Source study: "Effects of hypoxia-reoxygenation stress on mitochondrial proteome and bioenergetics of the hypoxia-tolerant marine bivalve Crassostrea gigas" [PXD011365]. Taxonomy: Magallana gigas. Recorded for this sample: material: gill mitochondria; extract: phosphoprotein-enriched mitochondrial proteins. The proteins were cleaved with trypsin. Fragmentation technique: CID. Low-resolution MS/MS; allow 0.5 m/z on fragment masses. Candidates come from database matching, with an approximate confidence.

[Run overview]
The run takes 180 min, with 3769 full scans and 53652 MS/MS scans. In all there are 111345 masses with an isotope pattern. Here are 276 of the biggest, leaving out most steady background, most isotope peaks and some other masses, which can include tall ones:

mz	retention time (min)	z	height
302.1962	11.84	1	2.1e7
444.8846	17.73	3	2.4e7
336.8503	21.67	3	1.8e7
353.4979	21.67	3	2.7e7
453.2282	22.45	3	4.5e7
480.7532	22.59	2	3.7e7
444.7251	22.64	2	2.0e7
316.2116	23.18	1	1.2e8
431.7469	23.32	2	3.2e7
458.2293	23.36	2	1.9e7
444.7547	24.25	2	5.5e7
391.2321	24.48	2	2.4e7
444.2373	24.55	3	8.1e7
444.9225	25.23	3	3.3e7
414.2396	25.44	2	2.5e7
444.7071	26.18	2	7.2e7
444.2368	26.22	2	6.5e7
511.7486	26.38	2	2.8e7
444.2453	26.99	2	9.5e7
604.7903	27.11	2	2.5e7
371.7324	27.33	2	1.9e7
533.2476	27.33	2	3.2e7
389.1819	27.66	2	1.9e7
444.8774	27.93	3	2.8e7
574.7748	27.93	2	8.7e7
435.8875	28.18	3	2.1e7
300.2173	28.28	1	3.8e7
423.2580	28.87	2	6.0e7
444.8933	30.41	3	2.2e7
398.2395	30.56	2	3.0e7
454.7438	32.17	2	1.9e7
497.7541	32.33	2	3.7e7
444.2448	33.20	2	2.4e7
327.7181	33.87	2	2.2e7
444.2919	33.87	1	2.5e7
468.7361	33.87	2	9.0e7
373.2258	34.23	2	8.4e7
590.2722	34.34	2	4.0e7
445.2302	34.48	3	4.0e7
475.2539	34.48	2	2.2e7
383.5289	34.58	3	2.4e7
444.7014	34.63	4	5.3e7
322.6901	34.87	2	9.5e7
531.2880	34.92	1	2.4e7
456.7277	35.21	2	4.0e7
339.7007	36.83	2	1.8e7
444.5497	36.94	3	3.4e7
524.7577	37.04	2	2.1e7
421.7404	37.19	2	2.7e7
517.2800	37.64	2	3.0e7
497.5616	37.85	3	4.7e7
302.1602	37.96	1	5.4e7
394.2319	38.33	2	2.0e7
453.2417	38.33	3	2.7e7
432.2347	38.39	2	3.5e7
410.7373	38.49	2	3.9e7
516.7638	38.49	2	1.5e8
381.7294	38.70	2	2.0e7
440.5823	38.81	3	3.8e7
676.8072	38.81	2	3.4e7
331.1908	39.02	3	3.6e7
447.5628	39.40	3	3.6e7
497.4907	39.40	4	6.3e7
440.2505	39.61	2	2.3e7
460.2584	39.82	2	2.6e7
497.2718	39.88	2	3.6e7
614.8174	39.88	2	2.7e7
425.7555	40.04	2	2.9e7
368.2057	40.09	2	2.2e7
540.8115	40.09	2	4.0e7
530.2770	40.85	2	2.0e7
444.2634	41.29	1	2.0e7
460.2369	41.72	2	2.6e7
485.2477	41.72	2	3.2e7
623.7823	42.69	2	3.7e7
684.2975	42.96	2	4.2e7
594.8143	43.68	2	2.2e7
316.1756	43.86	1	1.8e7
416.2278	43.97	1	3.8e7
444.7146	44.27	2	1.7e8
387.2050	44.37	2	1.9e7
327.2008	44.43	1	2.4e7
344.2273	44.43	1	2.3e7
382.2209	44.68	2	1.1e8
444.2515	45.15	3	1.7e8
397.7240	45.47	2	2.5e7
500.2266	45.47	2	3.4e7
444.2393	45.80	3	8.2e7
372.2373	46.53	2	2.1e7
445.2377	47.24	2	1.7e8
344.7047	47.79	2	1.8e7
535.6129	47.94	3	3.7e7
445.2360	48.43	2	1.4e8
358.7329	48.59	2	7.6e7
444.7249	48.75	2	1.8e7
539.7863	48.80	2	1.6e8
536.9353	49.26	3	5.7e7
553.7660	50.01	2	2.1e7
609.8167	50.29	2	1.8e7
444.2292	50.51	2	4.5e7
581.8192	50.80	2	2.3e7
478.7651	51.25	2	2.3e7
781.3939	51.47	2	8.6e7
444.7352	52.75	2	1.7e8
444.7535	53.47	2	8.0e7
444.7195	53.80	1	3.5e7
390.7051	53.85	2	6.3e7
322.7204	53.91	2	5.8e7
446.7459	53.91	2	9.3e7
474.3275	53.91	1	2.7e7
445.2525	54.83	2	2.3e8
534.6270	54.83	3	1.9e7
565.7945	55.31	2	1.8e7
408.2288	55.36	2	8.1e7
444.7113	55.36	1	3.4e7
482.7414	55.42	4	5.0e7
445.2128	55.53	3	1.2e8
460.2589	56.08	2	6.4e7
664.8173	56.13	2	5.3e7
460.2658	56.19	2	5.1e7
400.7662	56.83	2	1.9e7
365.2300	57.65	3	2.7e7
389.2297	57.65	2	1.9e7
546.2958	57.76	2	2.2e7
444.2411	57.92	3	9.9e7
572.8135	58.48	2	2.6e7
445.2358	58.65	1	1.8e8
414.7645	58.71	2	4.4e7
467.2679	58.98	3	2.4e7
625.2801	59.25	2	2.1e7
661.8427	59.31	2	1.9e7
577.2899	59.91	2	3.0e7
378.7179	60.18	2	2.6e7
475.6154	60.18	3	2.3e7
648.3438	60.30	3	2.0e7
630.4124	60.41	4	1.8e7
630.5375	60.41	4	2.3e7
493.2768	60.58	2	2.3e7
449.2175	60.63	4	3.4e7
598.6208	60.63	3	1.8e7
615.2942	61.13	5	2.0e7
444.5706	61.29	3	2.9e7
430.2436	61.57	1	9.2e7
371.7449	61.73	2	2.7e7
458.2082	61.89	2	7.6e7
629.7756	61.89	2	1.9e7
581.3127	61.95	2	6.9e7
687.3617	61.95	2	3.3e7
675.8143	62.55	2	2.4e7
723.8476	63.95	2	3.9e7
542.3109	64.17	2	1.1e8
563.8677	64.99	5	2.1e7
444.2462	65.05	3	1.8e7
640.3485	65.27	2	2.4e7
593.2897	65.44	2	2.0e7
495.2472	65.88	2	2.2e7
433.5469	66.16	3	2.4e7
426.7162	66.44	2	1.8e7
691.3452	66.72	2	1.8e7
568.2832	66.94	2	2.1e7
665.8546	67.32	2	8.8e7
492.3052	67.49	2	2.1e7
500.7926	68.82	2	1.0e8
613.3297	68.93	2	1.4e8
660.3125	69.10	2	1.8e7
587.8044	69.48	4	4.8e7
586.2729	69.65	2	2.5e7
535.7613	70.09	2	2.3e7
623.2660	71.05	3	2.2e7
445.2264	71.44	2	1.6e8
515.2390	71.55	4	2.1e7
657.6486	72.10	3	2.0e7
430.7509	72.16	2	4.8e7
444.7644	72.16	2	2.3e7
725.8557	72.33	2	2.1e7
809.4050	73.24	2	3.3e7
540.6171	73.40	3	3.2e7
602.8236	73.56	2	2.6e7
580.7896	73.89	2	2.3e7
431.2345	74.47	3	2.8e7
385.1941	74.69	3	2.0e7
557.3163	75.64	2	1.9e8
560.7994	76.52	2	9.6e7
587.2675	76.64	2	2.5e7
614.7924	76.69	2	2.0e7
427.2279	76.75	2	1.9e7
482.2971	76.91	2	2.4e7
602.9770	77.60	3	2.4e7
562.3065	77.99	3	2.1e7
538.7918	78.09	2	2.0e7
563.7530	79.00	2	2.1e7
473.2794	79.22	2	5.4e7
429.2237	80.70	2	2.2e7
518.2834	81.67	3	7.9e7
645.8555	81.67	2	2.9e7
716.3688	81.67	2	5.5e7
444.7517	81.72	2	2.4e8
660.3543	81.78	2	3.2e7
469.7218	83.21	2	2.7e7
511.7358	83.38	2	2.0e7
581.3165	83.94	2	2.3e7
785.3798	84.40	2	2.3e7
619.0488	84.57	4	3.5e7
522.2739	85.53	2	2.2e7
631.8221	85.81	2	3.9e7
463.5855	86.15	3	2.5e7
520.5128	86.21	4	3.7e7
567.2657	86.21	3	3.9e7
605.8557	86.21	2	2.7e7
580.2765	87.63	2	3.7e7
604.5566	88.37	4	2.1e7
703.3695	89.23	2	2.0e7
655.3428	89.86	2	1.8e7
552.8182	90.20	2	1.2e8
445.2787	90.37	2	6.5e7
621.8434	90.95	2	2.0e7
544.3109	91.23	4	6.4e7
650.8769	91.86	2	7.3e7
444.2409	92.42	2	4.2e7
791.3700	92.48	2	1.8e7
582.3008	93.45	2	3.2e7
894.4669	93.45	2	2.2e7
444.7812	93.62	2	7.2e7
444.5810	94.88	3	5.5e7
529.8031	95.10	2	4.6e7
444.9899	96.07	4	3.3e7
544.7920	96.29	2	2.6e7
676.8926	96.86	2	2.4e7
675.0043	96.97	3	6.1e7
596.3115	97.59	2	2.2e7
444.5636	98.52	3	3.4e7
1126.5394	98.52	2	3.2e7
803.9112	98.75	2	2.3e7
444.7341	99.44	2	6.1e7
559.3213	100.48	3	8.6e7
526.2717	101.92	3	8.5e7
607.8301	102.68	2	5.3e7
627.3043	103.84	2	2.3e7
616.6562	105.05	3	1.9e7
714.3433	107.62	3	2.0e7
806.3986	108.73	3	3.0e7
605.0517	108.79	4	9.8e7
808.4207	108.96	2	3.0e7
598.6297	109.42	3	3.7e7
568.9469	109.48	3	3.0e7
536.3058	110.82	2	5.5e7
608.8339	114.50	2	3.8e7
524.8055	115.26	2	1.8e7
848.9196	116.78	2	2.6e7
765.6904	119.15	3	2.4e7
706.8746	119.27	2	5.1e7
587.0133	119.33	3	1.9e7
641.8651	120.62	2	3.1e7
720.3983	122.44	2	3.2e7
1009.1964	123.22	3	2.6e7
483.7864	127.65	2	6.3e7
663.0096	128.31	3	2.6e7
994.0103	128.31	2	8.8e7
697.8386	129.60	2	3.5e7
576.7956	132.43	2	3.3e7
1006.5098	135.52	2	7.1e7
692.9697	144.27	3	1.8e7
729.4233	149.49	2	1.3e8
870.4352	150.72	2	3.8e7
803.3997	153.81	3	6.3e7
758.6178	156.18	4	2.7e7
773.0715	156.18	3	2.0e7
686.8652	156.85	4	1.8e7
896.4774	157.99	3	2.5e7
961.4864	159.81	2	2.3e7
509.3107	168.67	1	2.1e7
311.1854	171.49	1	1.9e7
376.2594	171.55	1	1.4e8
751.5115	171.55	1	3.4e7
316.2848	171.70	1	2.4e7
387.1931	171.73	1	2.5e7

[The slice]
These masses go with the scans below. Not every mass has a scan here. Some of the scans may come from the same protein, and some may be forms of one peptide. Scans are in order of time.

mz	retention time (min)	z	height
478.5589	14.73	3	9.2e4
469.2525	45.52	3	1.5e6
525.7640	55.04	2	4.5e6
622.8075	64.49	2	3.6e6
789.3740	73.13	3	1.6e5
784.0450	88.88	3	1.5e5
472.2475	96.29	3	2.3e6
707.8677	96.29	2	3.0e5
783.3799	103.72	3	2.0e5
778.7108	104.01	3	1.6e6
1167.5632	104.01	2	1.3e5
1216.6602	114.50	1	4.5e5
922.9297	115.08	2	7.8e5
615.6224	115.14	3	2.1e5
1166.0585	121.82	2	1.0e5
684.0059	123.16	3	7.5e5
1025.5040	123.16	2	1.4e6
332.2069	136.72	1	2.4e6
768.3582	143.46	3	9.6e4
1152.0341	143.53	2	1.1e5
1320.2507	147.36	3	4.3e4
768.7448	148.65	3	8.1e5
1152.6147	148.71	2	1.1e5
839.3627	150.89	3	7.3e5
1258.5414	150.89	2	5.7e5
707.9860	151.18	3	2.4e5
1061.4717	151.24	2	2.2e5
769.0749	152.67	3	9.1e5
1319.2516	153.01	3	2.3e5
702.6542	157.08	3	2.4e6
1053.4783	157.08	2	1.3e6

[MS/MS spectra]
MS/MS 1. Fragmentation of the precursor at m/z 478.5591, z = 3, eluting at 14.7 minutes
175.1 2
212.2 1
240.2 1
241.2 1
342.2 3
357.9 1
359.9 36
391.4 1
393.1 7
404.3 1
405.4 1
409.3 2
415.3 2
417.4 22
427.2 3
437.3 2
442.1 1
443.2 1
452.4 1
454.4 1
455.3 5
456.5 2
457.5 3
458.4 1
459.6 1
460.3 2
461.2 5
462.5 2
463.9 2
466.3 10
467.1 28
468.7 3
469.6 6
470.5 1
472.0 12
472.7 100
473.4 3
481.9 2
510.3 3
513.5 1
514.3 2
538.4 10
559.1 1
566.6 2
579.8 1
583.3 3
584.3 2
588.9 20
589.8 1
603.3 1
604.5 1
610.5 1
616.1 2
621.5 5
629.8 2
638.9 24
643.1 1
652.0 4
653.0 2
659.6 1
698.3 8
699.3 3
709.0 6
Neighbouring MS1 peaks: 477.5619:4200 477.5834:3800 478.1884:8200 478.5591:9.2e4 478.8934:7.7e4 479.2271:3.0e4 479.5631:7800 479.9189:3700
Interpretation: QETLEDGNRSER (0.99)
Protein: Mitochondria-eating protein C-terminal domain-containing protein (A0A8W8KIX9, Magallana gigas)
Assigned peaks: 359.9 y6^2; 417.4 y7^2; 455.3 b4-NH3; 472.0 b4; 472.7 precursor-H2O^3; 538.4 y9^2; 583.3 b5-H2O; 588.9 y10^2; 698.3 b6-H2O

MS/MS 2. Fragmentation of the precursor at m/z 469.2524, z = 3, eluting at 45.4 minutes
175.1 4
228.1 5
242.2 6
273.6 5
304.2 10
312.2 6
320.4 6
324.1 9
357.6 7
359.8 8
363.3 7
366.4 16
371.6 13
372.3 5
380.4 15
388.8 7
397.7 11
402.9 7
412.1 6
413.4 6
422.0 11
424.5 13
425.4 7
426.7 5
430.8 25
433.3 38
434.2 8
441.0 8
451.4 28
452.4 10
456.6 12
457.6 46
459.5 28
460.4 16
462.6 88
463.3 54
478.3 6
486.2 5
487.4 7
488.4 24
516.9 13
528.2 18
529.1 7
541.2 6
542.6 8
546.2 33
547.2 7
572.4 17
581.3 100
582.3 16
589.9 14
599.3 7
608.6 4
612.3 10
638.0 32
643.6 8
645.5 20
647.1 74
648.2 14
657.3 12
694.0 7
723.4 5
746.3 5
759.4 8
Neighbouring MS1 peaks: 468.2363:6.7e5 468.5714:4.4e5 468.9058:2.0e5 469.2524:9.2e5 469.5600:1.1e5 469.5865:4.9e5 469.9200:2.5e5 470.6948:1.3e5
Interpretation: LNKGQAFTLEER (0.99)
Protein: Malic enzyme (A0A8W8JA78, Magallana gigas)
Assigned peaks: 175.1 y1; 228.1 b2; 304.2 y2; 324.1 y5^2; 380.4 b7^2; 397.7 y6^2; 413.4 b4; 430.8 b8^2; 433.3 y3 or y7^2; 463.3 precursor-H2O^3; 487.4 b9^2; 516.9 y9-H2O^2; 528.2 y4-H2O; 529.1 y4-H2O+i; 541.2 b5; 546.2 y4; 547.2 y4+i; 589.9 y10^2; 612.3 b6; 638.0 y11-H2O^2; 647.1 y5 or y11^2; 759.4 b7

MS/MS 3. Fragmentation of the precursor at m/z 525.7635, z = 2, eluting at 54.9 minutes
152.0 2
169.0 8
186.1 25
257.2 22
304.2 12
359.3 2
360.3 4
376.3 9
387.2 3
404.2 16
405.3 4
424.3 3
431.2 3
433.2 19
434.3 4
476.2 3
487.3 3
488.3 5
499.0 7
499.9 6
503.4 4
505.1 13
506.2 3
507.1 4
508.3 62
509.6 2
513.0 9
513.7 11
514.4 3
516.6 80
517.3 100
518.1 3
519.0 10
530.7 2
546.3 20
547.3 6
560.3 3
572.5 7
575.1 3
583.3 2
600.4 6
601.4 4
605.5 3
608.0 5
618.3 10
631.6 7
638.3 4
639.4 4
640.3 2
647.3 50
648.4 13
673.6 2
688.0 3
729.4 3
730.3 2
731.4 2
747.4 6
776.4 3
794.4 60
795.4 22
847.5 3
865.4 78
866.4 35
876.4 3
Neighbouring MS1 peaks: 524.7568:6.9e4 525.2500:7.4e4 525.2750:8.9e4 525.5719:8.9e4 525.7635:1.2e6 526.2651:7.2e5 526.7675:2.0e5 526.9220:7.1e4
Compared with scan 2, the neutral mass is about 355.22 Da lighter. The peaks in common include scan 2's y2 and y4. Shifted by that mass: that scan's b5 to 186.1 (b2 here), b6 to 257.2 (b3 here), b7 to 404.2 (b4 here).
Interpretation: GQAFTLEER (0.99)
Protein: Malic enzyme (A0A8W8JA78, Magallana gigas)
Assigned peaks: 169.0 b2-NH3; 186.1 b2; 257.2 b3; 304.2 y2; 387.2 b4-NH3; 404.2 b4; 405.3 b4+i; 433.2 y3; 434.3 y3+i; 487.3 b5-H2O; 505.1 b5; 506.2 b5+i; 516.6 precursor-H2O^2; 546.3 y4; 547.3 y4+i; 600.4 b6-H2O; 618.3 b6; 647.3 y5; 648.4 y5+i; 729.4 b7-H2O; 747.4 b7; 776.4 y6-H2O; 794.4 y6; 795.4 y6+i; 847.5 y7-H2O; 865.4 y7; 866.4 y7+i; 876.4 b8

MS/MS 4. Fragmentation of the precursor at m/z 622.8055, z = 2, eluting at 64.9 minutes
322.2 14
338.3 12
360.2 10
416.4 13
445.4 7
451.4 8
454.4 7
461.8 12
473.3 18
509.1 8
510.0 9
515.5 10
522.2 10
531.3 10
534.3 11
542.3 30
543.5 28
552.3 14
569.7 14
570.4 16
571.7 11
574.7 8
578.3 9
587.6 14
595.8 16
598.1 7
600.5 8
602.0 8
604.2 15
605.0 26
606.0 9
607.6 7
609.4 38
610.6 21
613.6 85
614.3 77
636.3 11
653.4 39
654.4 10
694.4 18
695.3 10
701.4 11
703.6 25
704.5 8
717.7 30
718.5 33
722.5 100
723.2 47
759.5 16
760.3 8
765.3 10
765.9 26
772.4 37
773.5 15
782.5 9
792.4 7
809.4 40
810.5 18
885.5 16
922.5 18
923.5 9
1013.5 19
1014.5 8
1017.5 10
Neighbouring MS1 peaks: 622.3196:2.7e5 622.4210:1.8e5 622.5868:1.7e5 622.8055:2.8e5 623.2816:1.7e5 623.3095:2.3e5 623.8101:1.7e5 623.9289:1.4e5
Interpretation: AC[+57.0215]QLYGTIYR (0.99)
Protein: Malic enzyme (A0A8W8JA78, Magallana gigas)
Assigned peaks: 338.3 y2; 360.2 b3; 451.4 y3; 473.3 b4; 534.3 y4-H2O; 552.3 y4; 587.6 y9^2; 609.4 y5; 613.6 precursor-H2O^2; 636.3 b5; 772.4 y6; 773.5 y6+i; 885.5 y7; 1013.5 y8; 1014.5 y8+i

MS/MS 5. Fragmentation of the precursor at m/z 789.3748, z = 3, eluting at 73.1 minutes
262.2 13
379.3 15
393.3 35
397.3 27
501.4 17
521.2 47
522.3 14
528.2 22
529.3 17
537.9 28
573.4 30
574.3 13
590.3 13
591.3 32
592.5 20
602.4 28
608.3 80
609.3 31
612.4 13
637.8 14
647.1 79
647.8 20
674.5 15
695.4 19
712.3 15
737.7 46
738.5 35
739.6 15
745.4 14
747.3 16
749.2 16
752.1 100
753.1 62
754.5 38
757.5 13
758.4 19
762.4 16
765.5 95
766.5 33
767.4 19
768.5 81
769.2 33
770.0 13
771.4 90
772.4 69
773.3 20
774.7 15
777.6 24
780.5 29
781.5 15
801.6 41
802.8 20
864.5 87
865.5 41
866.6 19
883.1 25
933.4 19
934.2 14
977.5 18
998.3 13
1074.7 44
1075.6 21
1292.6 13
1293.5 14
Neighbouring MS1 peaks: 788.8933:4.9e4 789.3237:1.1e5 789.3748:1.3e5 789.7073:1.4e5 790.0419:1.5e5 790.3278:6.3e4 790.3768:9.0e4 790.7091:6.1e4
Interpretation: C[+57.0215]LVEHTEEM[+15.9949]M[+15.9949]PIVYTPTVGK (0.90)
Protein: Malic enzyme (A0A8W8JA78, Magallana gigas)
Assigned peaks: 501.4 y5; 537.9 y10^2; 573.4 b9^2; 602.4 y6; 637.8 b10-H2O^2; 647.1 b10^2; 695.4 b11^2; 749.2 y13^2; 752.1 b12^2; 765.5 y7; 766.5 y7+i; 801.6 b13^2; 864.5 y8; 865.5 y8+i; 883.1 b14^2; 933.4 b15^2 or y16^2; 977.5 y9; 1074.7 y10; 1075.6 y10+i; 1292.6 b10

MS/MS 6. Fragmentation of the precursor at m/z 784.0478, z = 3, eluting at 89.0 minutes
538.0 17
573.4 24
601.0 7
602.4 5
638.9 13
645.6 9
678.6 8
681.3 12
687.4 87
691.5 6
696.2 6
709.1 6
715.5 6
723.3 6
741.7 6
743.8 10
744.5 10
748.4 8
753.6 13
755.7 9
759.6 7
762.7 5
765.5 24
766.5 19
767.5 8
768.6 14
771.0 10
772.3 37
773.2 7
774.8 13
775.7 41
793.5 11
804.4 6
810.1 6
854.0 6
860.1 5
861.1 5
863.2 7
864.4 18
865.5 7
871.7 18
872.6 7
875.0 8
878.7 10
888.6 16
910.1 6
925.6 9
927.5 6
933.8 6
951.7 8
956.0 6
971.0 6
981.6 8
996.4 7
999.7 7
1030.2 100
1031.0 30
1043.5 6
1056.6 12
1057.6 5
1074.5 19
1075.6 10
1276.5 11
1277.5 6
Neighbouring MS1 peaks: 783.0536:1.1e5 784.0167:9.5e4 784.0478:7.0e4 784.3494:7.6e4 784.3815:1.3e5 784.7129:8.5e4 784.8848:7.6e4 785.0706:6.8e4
Compared with scan 5, the neutral mass is about 15.98 Da lighter. The peaks in common include scan 5's b9^2, y6, y7, y8, y10 and y10^2. Shifted by that mass, divided by the ion's charge: that scan's b10 to 1276.5, b10^2 to 638.9, b11^2 to 687.4, b12^2 to 743.8, b13^2 to 793.5.
Interpretation: C[+57.0215]LVEHTEEM[+15.9949]MPIVYTPTVGK (0.80) or C[+57.0215]LVEHTEEMM[+15.9949]PIVYTPTVGK (0.10)
The site of the modification is ambiguous.
Protein: Malic enzyme (A0A8W8JA78, Magallana gigas)
Assigned peaks, taking the likeliest candidate: 538.0 y10^2; 573.4 b9^2; 602.4 y6; 638.9 b10^2; 687.4 b11^2; 743.8 b12^2; 748.4 y7-NH3; 765.5 y7; 793.5 b13^2; 864.4 y8; 865.5 y8+i; 875.0 b14^2; 925.6 b15^2; 1030.2 y18-H2O^2; 1074.5 y10; 1075.6 y10+i; 1276.5 b10; 1277.5 b10+i

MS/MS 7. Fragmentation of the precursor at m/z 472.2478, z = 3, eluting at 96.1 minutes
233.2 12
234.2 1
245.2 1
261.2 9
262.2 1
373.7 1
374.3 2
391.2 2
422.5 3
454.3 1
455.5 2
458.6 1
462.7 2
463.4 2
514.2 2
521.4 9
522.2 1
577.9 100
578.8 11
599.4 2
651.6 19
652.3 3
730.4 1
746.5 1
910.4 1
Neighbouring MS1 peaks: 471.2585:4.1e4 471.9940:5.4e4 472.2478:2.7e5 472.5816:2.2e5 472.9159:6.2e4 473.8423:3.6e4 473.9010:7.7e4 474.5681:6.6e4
Interpretation: LFLMEYDDIKK (0.99)
Protein: protein-tyrosine-phosphatase (A0A8W8J8L1, Magallana gigas)
Assigned peaks: 233.2 a2; 261.2 b2; 374.3 b3; 514.2 b8^2; 521.4 y8^2; 577.9 y9^2; 651.6 y10^2; 910.4 y7

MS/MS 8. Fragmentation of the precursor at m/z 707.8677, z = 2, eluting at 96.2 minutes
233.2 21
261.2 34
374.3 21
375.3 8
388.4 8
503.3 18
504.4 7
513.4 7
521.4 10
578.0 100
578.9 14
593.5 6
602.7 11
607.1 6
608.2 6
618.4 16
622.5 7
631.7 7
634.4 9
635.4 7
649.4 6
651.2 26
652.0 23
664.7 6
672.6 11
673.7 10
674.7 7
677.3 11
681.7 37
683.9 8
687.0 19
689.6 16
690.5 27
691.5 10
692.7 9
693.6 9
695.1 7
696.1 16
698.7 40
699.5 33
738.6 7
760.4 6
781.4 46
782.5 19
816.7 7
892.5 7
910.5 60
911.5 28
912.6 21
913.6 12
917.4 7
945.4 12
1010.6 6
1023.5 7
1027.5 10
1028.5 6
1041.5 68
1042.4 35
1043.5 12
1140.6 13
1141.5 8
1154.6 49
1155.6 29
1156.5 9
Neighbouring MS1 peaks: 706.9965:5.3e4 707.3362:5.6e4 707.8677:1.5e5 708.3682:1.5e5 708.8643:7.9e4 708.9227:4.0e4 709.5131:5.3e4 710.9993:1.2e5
The same neutral mass as scan 7, in a different charge state and at about the same time. Shared peaks include scan 7's b2, b3, y7, y8^2 and y9^2.
Interpretation: LFLMEYDDIKK (0.99)
Protein: protein-tyrosine-phosphatase (A0A8W8J8L1, Magallana gigas)
Assigned peaks: 233.2 a2; 261.2 b2; 374.3 b3; 375.3 b3+i; 388.4 y3; 503.3 y4; 504.4 y4+i; 521.4 y8^2; 578.0 y9^2; 618.4 y5; 634.4 b5; 698.7 precursor-H2O^2; 781.4 y6; 782.5 y6+i; 892.5 y7-H2O; 910.5 y7; 911.5 y7+i; 1023.5 y8-H2O; 1027.5 b8; 1028.5 b8+i; 1041.5 y8; 1042.4 y8+i; 1140.6 b9; 1141.5 b9+i; 1154.6 y9; 1155.6 y9+i

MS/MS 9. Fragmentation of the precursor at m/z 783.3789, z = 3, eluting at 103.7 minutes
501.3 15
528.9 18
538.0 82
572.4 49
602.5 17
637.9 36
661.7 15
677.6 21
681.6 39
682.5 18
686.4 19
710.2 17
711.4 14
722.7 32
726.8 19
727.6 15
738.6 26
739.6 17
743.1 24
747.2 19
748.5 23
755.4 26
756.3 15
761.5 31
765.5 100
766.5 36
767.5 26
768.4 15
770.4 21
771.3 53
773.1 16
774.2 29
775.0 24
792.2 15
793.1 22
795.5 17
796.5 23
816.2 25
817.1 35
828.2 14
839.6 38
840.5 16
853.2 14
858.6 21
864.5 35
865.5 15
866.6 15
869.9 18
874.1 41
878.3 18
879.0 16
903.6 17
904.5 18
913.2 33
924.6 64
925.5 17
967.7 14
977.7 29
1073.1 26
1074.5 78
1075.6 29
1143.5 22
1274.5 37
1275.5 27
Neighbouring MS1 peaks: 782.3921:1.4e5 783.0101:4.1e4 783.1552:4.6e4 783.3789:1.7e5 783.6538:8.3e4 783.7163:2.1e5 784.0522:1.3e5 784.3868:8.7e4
Interpretation: C[+57.0215]LVEHTE[+14.0157]EMMPIVYTPTVGK (0.15) or C[+57.0215]LVE[+14.0157]HTEEMMPIVYTPTVGK (0.15) or C[+57.0215]LVEHTEE[+14.0157]MMPIVYTPTVGK (0.10) or other (0.60)
The site of the modification is ambiguous.
Protein: Malic enzyme (A0A8W8JA78, Magallana gigas), if the peptide is right
Assigned peaks, taking the likeliest candidate: 501.3 y5; 538.0 y10^2; 572.4 b9^2; 602.5 y6; 637.9 b10^2; 686.4 b11^2; 743.1 b12^2; 765.5 y7; 766.5 y7+i; 792.2 b13^2; 864.5 y8; 865.5 y8+i; 874.1 b14^2; 924.6 b15^2; 977.7 y9; 1073.1 b18^2; 1074.5 y10; 1075.6 y10+i; 1143.5 b9; 1274.5 b10; 1275.5 b10+i

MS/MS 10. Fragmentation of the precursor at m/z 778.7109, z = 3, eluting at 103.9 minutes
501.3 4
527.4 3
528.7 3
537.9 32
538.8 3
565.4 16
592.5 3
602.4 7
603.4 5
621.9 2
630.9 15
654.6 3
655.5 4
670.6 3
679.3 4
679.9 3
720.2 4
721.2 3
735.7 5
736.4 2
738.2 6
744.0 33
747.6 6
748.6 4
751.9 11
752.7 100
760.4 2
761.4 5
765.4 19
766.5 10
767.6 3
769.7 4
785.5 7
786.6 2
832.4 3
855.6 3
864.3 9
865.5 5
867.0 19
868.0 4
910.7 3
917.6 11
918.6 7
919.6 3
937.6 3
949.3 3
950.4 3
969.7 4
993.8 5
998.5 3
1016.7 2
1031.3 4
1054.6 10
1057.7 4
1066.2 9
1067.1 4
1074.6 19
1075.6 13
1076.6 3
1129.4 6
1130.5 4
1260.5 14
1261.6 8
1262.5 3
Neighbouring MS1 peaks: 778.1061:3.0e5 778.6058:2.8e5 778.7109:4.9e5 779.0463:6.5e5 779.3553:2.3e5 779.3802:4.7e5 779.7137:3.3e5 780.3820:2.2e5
Compared with scan 5, this peptide measures about 31.99 Da lighter. Recurring here: scan 5's y5, y6, y7, y8, y10 and y10^2. Shifted by that mass, divided by the ion's charge: that scan's b10 to 1260.5, b10^2 to 630.9, b11^2 to 679.3, b13^2 to 785.5, b14^2 to 867.0.
Interpretation: C[+57.0215]LVEHTEEMMPIVYTPTVGK (0.99)
Protein: Malic enzyme (A0A8W8JA78, Magallana gigas)
Assigned peaks: 501.3 y5; 537.9 y10^2; 565.4 b9^2; 602.4 y6; 630.9 b10^2; 679.3 b11^2; 765.4 y7; 766.5 y7+i; 785.5 b13^2; 864.3 y8; 865.5 y8+i; 867.0 b14^2; 917.6 b15^2; 998.5 b8; 1066.2 b18^2; 1074.6 y10; 1075.6 y10+i; 1129.4 b9; 1130.5 b9+i; 1260.5 b10; 1261.6 b10+i

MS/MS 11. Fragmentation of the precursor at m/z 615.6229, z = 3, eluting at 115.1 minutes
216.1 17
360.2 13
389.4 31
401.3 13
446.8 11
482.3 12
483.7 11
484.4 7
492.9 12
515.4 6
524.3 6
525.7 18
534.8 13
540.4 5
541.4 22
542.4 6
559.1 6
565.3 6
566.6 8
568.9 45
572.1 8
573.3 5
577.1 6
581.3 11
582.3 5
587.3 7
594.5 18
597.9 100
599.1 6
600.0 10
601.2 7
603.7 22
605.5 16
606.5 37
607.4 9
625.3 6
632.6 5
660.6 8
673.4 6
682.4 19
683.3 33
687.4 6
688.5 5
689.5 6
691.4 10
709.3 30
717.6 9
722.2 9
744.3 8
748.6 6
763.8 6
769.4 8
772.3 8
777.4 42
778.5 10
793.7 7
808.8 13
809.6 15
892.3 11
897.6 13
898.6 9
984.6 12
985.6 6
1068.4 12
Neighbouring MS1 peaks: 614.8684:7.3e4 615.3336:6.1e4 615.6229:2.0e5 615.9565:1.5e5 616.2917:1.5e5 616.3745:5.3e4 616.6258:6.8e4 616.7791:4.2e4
Interpretation: C[+57.0215]VFASGSPFDPVVYN[+0.9840]GK (0.85) or other (0.15)
Protein: Malic enzyme (A0A8W8JA78, Magallana gigas)
Assigned peaks: 446.8 y8^2; 482.3 y4; 525.7 b10-H2O^2; 534.8 b10^2; 565.3 b5; 568.9 y10^2; 581.3 y5; 582.3 y5+i; 673.4 b13-H2O^2; 682.4 b13^2; 691.4 b7-H2O; 709.3 b7; 777.4 y7; 778.5 y7+i; 793.7 y15^2; 892.3 y8; 1068.4 b10

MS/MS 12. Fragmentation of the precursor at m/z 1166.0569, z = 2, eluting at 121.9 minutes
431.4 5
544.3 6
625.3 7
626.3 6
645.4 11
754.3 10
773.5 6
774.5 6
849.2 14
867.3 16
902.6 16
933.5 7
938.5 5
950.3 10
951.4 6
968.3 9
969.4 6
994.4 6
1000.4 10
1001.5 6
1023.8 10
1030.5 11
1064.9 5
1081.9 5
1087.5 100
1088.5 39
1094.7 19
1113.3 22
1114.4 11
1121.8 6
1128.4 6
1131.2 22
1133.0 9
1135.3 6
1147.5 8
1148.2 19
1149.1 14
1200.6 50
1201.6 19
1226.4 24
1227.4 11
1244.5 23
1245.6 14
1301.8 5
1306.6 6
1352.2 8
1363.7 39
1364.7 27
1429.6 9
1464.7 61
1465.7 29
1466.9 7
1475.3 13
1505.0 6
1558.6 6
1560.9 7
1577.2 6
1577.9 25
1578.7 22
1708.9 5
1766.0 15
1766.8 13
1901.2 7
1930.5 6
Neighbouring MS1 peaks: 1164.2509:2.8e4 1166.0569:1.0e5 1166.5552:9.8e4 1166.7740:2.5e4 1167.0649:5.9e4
Interpretation: GGC[+57.0215]QYGMLTYLGQEQTLNLGK (0.99)
Protein: Lysophosphatidic acid phosphatase type 6 (A0A8W8P0T4, Magallana gigas)
Assigned peaks: 431.4 y4; 544.3 y5; 645.4 y6; 754.3 b7; 773.5 y7; 849.2 b8-H2O; 867.3 b8; 902.6 y8; 950.3 b9-H2O; 968.3 b9; 969.4 b9+i; 1030.5 y9; 1087.5 y10; 1088.5 y10+i; 1200.6 y11; 1201.6 y11+i; 1226.4 b11-H2O; 1244.5 b11; 1245.6 b11+i; 1363.7 y12; 1364.7 y12+i; 1429.6 b13; 1464.7 y13; 1465.7 y13+i; 1558.6 b14; 1577.9 y14; 1578.7 y14+i; 1708.9 y15; 1766.0 y16; 1766.8 y16+i

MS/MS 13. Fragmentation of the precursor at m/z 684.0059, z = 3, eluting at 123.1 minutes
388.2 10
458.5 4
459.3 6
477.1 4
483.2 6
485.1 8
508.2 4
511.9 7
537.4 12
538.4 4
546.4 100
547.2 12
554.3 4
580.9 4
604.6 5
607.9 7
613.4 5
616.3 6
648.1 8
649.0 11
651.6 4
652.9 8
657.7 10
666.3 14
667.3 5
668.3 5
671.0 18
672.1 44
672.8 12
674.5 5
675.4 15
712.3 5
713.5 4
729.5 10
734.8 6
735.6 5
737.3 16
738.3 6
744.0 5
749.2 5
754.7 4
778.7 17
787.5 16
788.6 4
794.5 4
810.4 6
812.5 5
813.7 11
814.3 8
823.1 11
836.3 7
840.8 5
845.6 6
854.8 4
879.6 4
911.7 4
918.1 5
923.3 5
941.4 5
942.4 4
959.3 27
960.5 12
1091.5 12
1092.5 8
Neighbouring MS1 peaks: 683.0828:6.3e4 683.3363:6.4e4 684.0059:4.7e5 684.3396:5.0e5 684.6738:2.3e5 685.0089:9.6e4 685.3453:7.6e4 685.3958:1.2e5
Interpretation: EYIASQGPLPGTVNDFWR (0.99)
Protein: protein-tyrosine-phosphatase (A0A8W8J8L1, Magallana gigas)
Assigned peaks: 388.2 b3-H2O; 477.1 b4; 508.2 y3; 537.4 y9-H2O^2; 546.4 y9^2; 657.7 b13^2; 671.0 y12-H2O^2; 737.3 y5; 738.3 y5+i; 744.0 y13^2; 749.2 b7; 787.5 y14^2; 823.1 y15^2; 879.6 y16^2; 959.3 b9; 960.5 b9+i; 1091.5 y9; 1092.5 y9+i

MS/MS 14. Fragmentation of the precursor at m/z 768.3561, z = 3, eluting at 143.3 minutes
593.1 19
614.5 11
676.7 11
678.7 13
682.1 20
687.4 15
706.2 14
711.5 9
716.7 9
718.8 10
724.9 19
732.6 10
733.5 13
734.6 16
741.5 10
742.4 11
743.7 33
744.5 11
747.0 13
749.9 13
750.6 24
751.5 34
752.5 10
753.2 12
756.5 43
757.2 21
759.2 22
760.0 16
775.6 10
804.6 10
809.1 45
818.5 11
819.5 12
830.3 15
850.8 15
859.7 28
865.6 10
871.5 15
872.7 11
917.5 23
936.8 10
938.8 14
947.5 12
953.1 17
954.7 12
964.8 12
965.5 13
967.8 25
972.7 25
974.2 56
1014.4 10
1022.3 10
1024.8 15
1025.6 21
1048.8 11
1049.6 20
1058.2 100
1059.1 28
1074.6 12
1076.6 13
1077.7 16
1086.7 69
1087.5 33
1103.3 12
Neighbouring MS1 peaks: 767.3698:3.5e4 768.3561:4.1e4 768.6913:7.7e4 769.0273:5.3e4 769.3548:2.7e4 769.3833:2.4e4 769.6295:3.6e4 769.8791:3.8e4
Interpretation: EEGVVKLDEEVEEMTDNPAGL (0.99)
Protein: Lysophosphatidic acid phosphatase type 6 (A0A8W8P0T4, Magallana gigas)
Assigned peaks: 614.5 b11^2; 687.4 y7; 743.7 b13^2; 809.1 b14^2; 818.5 y8; 947.5 y9; 974.2 b17^2; 1058.2 b19^2; 1086.7 b20^2

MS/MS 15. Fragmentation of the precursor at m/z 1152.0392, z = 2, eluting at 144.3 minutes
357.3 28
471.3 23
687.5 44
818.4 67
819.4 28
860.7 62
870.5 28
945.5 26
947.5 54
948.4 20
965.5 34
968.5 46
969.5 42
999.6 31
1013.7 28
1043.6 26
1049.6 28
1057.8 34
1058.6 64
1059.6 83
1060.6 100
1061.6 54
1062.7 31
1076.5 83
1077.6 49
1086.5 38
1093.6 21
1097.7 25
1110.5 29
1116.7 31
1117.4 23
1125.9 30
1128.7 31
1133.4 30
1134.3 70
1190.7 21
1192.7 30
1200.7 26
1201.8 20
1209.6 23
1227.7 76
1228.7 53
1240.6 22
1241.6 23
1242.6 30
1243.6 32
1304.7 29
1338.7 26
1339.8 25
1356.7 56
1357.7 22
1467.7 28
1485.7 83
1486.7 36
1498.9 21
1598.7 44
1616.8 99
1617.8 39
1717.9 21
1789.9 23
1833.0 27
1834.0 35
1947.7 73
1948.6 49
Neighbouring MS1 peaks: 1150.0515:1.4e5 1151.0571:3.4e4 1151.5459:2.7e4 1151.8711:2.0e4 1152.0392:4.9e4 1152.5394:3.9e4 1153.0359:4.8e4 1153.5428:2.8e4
The same neutral mass as scan 14, in a different charge state. Shared peaks include that scan's b20^2, y7, y8 and y9.
Interpretation: EEGVVKLDEEVEEMTDNPAGL (0.90)
Protein: Lysophosphatidic acid phosphatase type 6 (A0A8W8P0T4, Magallana gigas)
Assigned peaks: 357.3 y4; 471.3 y5; 687.5 y7; 818.4 y8; 819.4 y8+i; 870.5 b8; 947.5 y9; 948.4 y9+i; 999.6 b9; 1076.5 y10; 1077.6 y10+i; 1086.5 b20^2; 1110.5 b10-H2O; 1128.7 b10; 1209.6 b11-H2O; 1227.7 b11; 1228.7 b11+i; 1304.7 y12; 1338.7 b12-H2O; 1339.8 b12-H2O+i; 1356.7 b12; 1357.7 b12+i; 1467.7 b13-H2O; 1485.7 b13; 1486.7 b13+i; 1616.8 b14; 1617.8 b14+i; 1717.9 b15; 1789.9 y16; 1833.0 b16; 1834.0 b16+i

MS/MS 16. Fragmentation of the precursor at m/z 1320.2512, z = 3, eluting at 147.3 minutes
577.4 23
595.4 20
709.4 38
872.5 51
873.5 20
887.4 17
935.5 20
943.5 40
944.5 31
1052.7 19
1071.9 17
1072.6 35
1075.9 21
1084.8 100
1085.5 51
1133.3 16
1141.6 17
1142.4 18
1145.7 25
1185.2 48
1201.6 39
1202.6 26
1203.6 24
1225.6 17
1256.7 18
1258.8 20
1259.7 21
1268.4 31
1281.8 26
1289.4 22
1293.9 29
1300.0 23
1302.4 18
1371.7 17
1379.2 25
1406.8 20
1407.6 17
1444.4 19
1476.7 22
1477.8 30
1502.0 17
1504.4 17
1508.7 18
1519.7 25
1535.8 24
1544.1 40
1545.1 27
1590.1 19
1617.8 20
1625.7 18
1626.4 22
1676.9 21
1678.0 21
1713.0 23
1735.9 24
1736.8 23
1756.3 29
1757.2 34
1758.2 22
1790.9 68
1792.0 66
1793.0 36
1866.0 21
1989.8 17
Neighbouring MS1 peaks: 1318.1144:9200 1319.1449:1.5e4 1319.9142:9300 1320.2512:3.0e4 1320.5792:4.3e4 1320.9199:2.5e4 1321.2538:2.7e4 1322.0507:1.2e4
Interpretation: DMAAFNERPIIFALSNPTSM[+15.9949]SEC[+57.0215]SAEEAYNFSEGR with an M+1 precursor (0.35) or DMAAFNERPIIFALSN[+0.9840]PTSM[+15.9949]SEC[+57.0215]SAEEAYNFSEGR (0.15) or DMAAFNER[+0.9840]PIIFALSNPTSM[+15.9949]SEC[+57.0215]SAEEAYNFSEGR (0.15) or other (0.35)
Protein: a variant or close relative of Malic enzyme (A0A8W8JA78, Magallana gigas), if the peptide is right
Assigned peaks, taking the likeliest candidate: 577.4 y5-H2O; 595.4 y5; 709.4 y6; 872.5 y7; 873.5 y7+i; 935.5 b8; 943.5 y8; 1072.6 y9; 1084.8 y19^2; 1141.6 y20^2; 1145.7 b10; 1185.2 y21^2; 1201.6 y10; 1202.6 y10+i; 1258.8 b11; 1281.8 y34^3; 1300.0 b23^2; 1379.2 b25^2; 1476.7 b13; 1519.7 y13; 1544.1 b28^2; 1625.7 b29^2; 1676.9 b15; 1678.0 b15+i; 1735.9 y15; 1736.8 y15+i; 1790.9 b16; 1792.0 b16+i

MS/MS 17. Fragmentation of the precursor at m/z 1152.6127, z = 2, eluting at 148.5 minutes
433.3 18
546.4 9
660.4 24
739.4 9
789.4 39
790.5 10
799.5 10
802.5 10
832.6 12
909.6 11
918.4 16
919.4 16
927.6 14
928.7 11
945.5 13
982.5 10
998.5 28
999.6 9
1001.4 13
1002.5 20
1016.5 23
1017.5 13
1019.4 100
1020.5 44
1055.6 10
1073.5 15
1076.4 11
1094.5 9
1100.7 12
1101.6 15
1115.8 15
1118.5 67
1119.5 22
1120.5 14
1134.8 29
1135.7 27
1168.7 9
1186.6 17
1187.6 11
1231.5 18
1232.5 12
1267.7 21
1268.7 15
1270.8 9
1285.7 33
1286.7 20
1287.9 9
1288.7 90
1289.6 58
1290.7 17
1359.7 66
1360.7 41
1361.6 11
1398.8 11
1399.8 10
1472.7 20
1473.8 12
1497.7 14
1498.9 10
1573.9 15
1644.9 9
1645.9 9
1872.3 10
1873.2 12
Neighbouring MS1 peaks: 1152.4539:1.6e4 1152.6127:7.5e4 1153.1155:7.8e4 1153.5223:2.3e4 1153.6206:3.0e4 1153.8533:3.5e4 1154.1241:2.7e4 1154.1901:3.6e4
Interpretation: VFLTAAQTLAGLVTEENLSNGR (0.99)
Protein: Malic enzyme (A0A8W8JA78, Magallana gigas)
Assigned peaks: 433.3 y4 or a4; 546.4 y5; 660.4 y6; 789.4 y7; 790.5 y7+i; 832.6 b8; 918.4 y8; 927.6 b9-H2O; 945.5 b9; 998.5 b10-H2O; 1001.4 y9-H2O; 1002.5 y9-NH3; 1016.5 b10; 1017.5 b10+i; 1019.4 y9; 1020.5 y9+i; 1055.6 b11-H2O; 1073.5 b11; 1101.6 y10-NH3; 1118.5 y10; 1119.5 y10+i; 1168.7 b12-H2O; 1186.6 b12; 1187.6 b12+i; 1231.5 y11; 1232.5 y11+i; 1267.7 b13-H2O; 1285.7 b13; 1286.7 b13+i; 1288.7 y12; 1289.6 y12+i; 1359.7 y13; 1360.7 y13+i; 1472.7 y14; 1473.8 y14+i; 1497.7 b15-H2O; 1498.9 b15-H2O+i; 1573.9 y15; 1644.9 b16; 1645.9 b16+i

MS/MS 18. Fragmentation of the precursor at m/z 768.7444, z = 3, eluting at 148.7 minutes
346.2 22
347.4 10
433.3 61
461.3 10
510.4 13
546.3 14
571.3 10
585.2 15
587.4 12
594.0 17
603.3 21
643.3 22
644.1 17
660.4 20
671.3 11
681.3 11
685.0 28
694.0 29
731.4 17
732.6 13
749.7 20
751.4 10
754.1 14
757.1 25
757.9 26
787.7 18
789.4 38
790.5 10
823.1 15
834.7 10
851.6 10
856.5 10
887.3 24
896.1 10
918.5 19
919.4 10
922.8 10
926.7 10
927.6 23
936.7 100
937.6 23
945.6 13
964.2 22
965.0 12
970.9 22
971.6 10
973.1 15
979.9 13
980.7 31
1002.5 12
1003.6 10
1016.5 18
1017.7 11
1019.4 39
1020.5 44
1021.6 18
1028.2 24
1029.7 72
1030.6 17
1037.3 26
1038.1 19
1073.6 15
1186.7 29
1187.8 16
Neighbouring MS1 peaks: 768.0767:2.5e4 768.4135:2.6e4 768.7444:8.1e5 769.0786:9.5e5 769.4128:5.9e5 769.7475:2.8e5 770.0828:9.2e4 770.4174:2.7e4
Same neutral mass as scan 17, at another charge and at about the same time. Recurring here: that scan's b10, b11, b12, y5, y6, y7, y8 and y9.
Interpretation: VFLTAAQTLAGLVTEENLSNGR (0.99)
Protein: Malic enzyme (A0A8W8JA78, Magallana gigas)
Assigned peaks: 346.2 y3; 433.3 y4; 461.3 b4; 510.4 y9^2; 546.3 y5; 594.0 b12^2; 603.3 b6; 643.3 y6-NH3 or b13^2; 660.4 y6; 685.0 b14-H2O^2; 694.0 b14^2; 731.4 b7; 787.7 y15^2; 789.4 y7; 790.5 y7+i; 823.1 b16^2; 851.6 y16^2; 887.3 y17^2; 918.5 y8; 919.4 y8+i; 922.8 y18^2; 927.6 b18-H2O^2 or b9-H2O; 936.7 b18^2; 945.6 b9; 973.1 y19^2; 1002.5 y9-NH3; 1003.6 y9-NH3+i; 1016.5 b10; 1017.7 b10+i; 1019.4 y9; 1020.5 y20-H2O^2; 1029.7 y20^2; 1037.3 b20^2; 1073.6 b11; 1186.7 b12; 1187.8 b12+i

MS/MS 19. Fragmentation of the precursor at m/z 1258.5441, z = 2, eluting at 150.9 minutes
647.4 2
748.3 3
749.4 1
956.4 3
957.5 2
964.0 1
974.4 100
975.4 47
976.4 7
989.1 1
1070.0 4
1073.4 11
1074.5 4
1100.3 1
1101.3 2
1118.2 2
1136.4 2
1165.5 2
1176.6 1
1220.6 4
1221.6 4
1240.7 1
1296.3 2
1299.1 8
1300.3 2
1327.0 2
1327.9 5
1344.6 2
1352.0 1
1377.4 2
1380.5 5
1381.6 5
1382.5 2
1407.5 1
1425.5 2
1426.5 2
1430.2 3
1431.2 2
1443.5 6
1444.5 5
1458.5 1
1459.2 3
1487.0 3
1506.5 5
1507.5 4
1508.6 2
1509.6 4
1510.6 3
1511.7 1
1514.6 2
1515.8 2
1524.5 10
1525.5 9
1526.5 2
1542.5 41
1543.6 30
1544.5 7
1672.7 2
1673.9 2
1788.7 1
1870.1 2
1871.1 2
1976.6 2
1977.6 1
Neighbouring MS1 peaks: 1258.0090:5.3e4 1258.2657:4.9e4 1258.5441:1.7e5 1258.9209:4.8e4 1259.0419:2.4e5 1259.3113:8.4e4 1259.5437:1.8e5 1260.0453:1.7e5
Interpretation: DYVYSTDYEC[+57.0215]FVPETWQWK (0.99)
Protein: Malic enzyme (A0A8W8JA78, Magallana gigas)
Assigned peaks: 647.4 y4; 748.3 y5; 749.4 y5+i; 956.4 y7-H2O; 957.5 y7-H2O+i; 974.4 y7; 975.4 y7+i; 1070.0 y16^2; 1073.4 y8; 1074.5 y8+i; 1118.2 b9-H2O; 1136.4 b9; 1220.6 y9; 1380.5 y10; 1381.6 y10+i; 1425.5 b11-H2O; 1426.5 b11-H2O+i; 1443.5 b11; 1444.5 b11+i; 1509.6 y11; 1510.6 y11+i; 1524.5 b12-H2O; 1525.5 b12-H2O+i; 1542.5 b12; 1543.6 b12+i

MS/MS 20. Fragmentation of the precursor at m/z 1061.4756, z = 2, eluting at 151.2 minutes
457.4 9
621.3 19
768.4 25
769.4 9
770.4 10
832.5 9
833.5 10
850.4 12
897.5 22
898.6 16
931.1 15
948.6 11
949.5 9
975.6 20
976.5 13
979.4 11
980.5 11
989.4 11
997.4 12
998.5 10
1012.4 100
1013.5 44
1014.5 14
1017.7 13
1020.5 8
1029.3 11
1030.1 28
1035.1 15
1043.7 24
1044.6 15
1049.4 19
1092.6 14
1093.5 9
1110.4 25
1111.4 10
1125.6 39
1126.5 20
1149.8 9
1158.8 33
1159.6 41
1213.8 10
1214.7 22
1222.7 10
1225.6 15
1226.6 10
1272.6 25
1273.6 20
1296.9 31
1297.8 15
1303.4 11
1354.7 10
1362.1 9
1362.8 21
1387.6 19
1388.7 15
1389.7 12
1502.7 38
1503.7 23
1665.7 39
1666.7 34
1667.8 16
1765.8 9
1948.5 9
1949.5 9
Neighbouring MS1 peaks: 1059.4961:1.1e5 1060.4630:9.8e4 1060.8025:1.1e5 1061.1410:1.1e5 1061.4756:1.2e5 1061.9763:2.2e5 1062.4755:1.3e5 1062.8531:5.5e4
Interpretation: ATGQVYDDFIDEFM[+15.9949]EAVR (0.99)
Protein: Malic enzyme (A0A8W8JA78, Magallana gigas)
Assigned peaks: 457.4 b5; 621.3 y5; 768.4 y6; 769.4 y6+i; 832.5 b8-H2O; 833.5 y13^2 or b8-NH3; 850.4 b8; 897.5 y7; 898.6 y7+i; 975.6 y16^2; 979.4 b9-H2O; 997.4 b9; 998.5 b9+i; 1012.4 y8; 1013.5 y8+i; 1092.6 b10-H2O; 1110.4 b10; 1111.4 b10+i; 1125.6 y9; 1126.5 y9+i; 1225.6 b11; 1226.6 b11+i; 1272.6 y10; 1273.6 y10+i; 1354.7 b12; 1387.6 y11; 1388.7 y11+i; 1502.7 y12; 1503.7 y12+i; 1665.7 y13; 1666.7 y13+i

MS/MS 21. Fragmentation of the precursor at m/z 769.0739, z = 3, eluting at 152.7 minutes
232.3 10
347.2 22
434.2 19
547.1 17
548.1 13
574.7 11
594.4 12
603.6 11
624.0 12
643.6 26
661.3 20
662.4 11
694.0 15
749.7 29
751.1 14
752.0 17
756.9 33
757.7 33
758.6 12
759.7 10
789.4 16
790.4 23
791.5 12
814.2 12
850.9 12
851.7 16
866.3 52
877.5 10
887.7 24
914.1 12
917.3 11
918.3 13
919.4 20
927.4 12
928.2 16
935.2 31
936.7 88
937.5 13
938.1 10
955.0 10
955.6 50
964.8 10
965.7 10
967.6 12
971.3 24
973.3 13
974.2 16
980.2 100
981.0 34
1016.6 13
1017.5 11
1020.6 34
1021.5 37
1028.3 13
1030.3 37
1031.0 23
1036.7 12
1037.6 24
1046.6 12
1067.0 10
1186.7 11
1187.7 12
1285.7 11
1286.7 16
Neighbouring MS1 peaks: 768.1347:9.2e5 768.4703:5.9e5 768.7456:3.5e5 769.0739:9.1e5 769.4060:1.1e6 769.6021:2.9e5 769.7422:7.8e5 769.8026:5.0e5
Against scan 18, this peptide measures about 0.99 Da heavier. Recurring here: scan 18's b10, b12, b14^2, b18^2, b20^2 and y17^2.
Interpretation: VFLTAAQTLAGLVTEENLSN[+0.9840]GR (0.98)
Protein: Malic enzyme (A0A8W8JA78, Magallana gigas)
Assigned peaks: 232.3 y2; 347.2 y3; 434.2 y4; 643.6 b13^2; 661.3 y6; 662.4 y6+i; 694.0 b14^2; 790.4 y7; 791.5 y7+i; 887.7 y17^2; 919.4 y8; 936.7 b18^2; 971.3 b19-H2O^2; 980.2 b19^2; 1016.6 b10; 1020.6 y9; 1030.3 y20^2; 1037.6 b20^2; 1186.7 b12; 1285.7 b13

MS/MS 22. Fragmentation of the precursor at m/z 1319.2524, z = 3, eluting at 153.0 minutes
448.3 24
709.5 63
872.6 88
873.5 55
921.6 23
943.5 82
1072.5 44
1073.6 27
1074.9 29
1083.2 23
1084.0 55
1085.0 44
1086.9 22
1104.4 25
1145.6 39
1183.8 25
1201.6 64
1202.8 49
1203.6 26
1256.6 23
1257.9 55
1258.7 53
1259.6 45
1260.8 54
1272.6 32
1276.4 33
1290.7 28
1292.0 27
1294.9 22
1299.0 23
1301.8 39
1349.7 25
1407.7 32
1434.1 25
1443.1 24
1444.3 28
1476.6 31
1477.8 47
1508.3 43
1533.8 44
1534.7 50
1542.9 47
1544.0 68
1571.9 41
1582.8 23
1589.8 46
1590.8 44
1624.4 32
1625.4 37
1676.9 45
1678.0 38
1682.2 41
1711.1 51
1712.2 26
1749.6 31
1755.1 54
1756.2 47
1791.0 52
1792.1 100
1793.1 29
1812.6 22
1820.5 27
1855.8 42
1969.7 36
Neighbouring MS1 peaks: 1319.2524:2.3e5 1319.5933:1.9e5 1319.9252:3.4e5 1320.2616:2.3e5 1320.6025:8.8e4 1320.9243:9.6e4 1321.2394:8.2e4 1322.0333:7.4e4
Interpretation: DMAAFNERPIIFALSNPTSMSEC[+57.0215]SAEEAYNFSEAR (0.90)
Protein: Malic enzyme (A0A8W8JA78, Magallana gigas)
Assigned peaks: 1083.2 y19^2; 1104.4 b20^2; 1145.6 b10; 1276.4 y23^2; 1292.0 b23^2; 1349.7 y24^2; 1533.8 y13; 1534.7 y13+i; 1571.9 b14-H2O; 1676.9 b15; 1678.0 b15+i; 1711.1 y30^2; 1749.6 y15; 1791.0 b16; 1855.8 b33^2 or y33^2

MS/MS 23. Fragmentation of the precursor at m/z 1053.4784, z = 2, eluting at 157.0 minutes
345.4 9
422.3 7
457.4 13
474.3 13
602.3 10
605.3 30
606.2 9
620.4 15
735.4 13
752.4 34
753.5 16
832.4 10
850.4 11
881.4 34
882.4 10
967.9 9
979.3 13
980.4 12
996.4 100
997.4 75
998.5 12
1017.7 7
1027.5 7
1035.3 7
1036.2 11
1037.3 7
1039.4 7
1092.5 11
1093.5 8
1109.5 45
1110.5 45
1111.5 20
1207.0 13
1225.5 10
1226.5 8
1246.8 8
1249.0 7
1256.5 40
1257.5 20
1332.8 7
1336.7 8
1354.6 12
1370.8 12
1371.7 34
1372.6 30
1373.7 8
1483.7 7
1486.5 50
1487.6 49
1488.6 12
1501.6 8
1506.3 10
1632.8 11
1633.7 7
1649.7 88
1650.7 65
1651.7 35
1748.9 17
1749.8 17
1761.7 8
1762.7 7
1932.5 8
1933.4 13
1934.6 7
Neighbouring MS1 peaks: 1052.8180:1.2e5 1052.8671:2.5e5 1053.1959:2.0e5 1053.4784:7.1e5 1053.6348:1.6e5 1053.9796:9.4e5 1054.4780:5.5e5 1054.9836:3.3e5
Relative to scan 20, the neutral mass is about 15.99 Da lighter. The peaks in common include scan 20's b5, b8, b10 and b11. Moved by the same mass: that scan's y5 to 605.3, y6 to 752.4, y7 to 881.4, y8 to 996.4, y9 to 1109.5.
Interpretation: ATGQVYDDFIDEFMEAVR (0.99)
Protein: Malic enzyme (A0A8W8JA78, Magallana gigas)
Assigned peaks: 457.4 b5; 474.3 y4; 602.3 b6-H2O; 605.3 y5; 606.2 y5+i; 620.4 b6; 735.4 b7; 752.4 y6; 753.5 y6+i; 832.4 b8-H2O; 850.4 b8; 881.4 y7; 882.4 y7+i; 967.9 y16^2; 979.3 b9-H2O or y8-NH3; 996.4 y8; 1092.5 b10-H2O or y9-NH3; 1109.5 y9; 1110.5 b10; 1111.5 b10+i; 1225.5 b11; 1226.5 b11+i; 1256.5 y10; 1257.5 y10+i; 1336.7 b12-H2O; 1354.6 b12 or y11-NH3; 1371.7 y11; 1372.6 y11+i; 1483.7 b13-H2O; 1486.5 y12; 1487.6 y12+i; 1501.6 b13; 1632.8 b14; 1633.7 b14+i; 1649.7 y13; 1650.7 y13+i; 1748.9 y14; 1749.8 y14+i; 1761.7 b15; 1762.7 b15+i

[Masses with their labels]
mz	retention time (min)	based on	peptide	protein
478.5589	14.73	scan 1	QETLEDGNRSER	Mitochondria-eating protein C-terminal domain-containing protein (A0A8W8KIX9)
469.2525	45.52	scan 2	LNKGQAFTLEER	Malic enzyme (A0A8W8JA78)
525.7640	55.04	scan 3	GQAFTLEER	Malic enzyme (A0A8W8JA78)
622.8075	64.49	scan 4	AC[+57.0215]QLYGTIYR	Malic enzyme (A0A8W8JA78)
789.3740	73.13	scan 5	C[+57.0215]LVEHTEEM[+15.9949]M[+15.9949]PIVYTPTVGK	Malic enzyme (A0A8W8JA78)
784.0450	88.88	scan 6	C[+57.0215]LVEHTEEM[+15.9949]MPIVYTPTVGK (site uncertain)	Malic enzyme (A0A8W8JA78)
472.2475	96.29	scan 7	LFLMEYDDIKK	protein-tyrosine-phosphatase (A0A8W8J8L1)
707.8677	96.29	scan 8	LFLMEYDDIKK	protein-tyrosine-phosphatase (A0A8W8J8L1)
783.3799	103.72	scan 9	C[+57.0215]LVEHTE[+14.0157]EMMPIVYTPTVGK (only a guess)	Malic enzyme (A0A8W8JA78), if the peptide is right
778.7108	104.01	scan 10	C[+57.0215]LVEHTEEMMPIVYTPTVGK	Malic enzyme (A0A8W8JA78)
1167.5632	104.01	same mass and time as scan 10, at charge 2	C[+57.0215]LVEHTEEMMPIVYTPTVGK	Malic enzyme (A0A8W8JA78)
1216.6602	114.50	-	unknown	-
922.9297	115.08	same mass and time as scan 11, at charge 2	C[+57.0215]VFASGSPFDPVVYN[+0.9840]GK	Malic enzyme (A0A8W8JA78)
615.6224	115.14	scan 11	C[+57.0215]VFASGSPFDPVVYN[+0.9840]GK	Malic enzyme (A0A8W8JA78)
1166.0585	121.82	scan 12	GGC[+57.0215]QYGMLTYLGQEQTLNLGK	Lysophosphatidic acid phosphatase type 6 (A0A8W8P0T4)
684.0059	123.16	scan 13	EYIASQGPLPGTVNDFWR	protein-tyrosine-phosphatase (A0A8W8J8L1)
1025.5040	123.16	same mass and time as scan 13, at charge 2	EYIASQGPLPGTVNDFWR	protein-tyrosine-phosphatase (A0A8W8J8L1)
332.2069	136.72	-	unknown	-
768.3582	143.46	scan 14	EEGVVKLDEEVEEMTDNPAGL	Lysophosphatidic acid phosphatase type 6 (A0A8W8P0T4)
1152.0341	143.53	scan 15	EEGVVKLDEEVEEMTDNPAGL	Lysophosphatidic acid phosphatase type 6 (A0A8W8P0T4)
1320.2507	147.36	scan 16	DMAAFNERPIIFALSNPTSM[+15.9949]SEC[+57.0215]SAEEAYNFSEGR with an M+1 precursor (only a guess)	a variant or close relative of Malic enzyme (A0A8W8JA78), if the peptide is right
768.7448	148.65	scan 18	VFLTAAQTLAGLVTEENLSNGR	Malic enzyme (A0A8W8JA78)
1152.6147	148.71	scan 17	VFLTAAQTLAGLVTEENLSNGR	Malic enzyme (A0A8W8JA78)
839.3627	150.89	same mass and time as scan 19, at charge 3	DYVYSTDYEC[+57.0215]FVPETWQWK	Malic enzyme (A0A8W8JA78)
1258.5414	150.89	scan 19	DYVYSTDYEC[+57.0215]FVPETWQWK	Malic enzyme (A0A8W8JA78)
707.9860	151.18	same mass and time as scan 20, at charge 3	ATGQVYDDFIDEFM[+15.9949]EAVR	Malic enzyme (A0A8W8JA78)
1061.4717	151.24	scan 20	ATGQVYDDFIDEFM[+15.9949]EAVR	Malic enzyme (A0A8W8JA78)
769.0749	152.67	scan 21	VFLTAAQTLAGLVTEENLSN[+0.9840]GR	Malic enzyme (A0A8W8JA78)
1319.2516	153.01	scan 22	DMAAFNERPIIFALSNPTSMSEC[+57.0215]SAEEAYNFSEAR	Malic enzyme (A0A8W8JA78)
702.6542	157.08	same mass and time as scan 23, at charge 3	ATGQVYDDFIDEFMEAVR	Malic enzyme (A0A8W8JA78)
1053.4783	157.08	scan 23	ATGQVYDDFIDEFMEAVR	Malic enzyme (A0A8W8JA78)

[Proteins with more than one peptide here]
- Scans 2, 3, 4, 5, 6, 10, 11, 17, 18, 19, 20, 21, 22 and 23: 9 peptides of Malic enzyme (A0A8W8JA78, Magallana gigas). These scans cover residues 66-77, 131-160, 258-275, 437-488, 520-541 and 585-603 of its 608 residues. Scans 9 and 16 may belong here too.
- Scans 7, 8 and 13: 2 peptides of protein-tyrosine-phosphatase (A0A8W8J8L1, Magallana gigas). These scans cover residues 844-854 and 917-934 of its 1181 residues.
- Scans 12, 14 and 15: 2 peptides of Lysophosphatidic acid phosphatase type 6 (A0A8W8P0T4, Magallana gigas). These scans cover residues 123-143 and 459-479 of its 479 residues.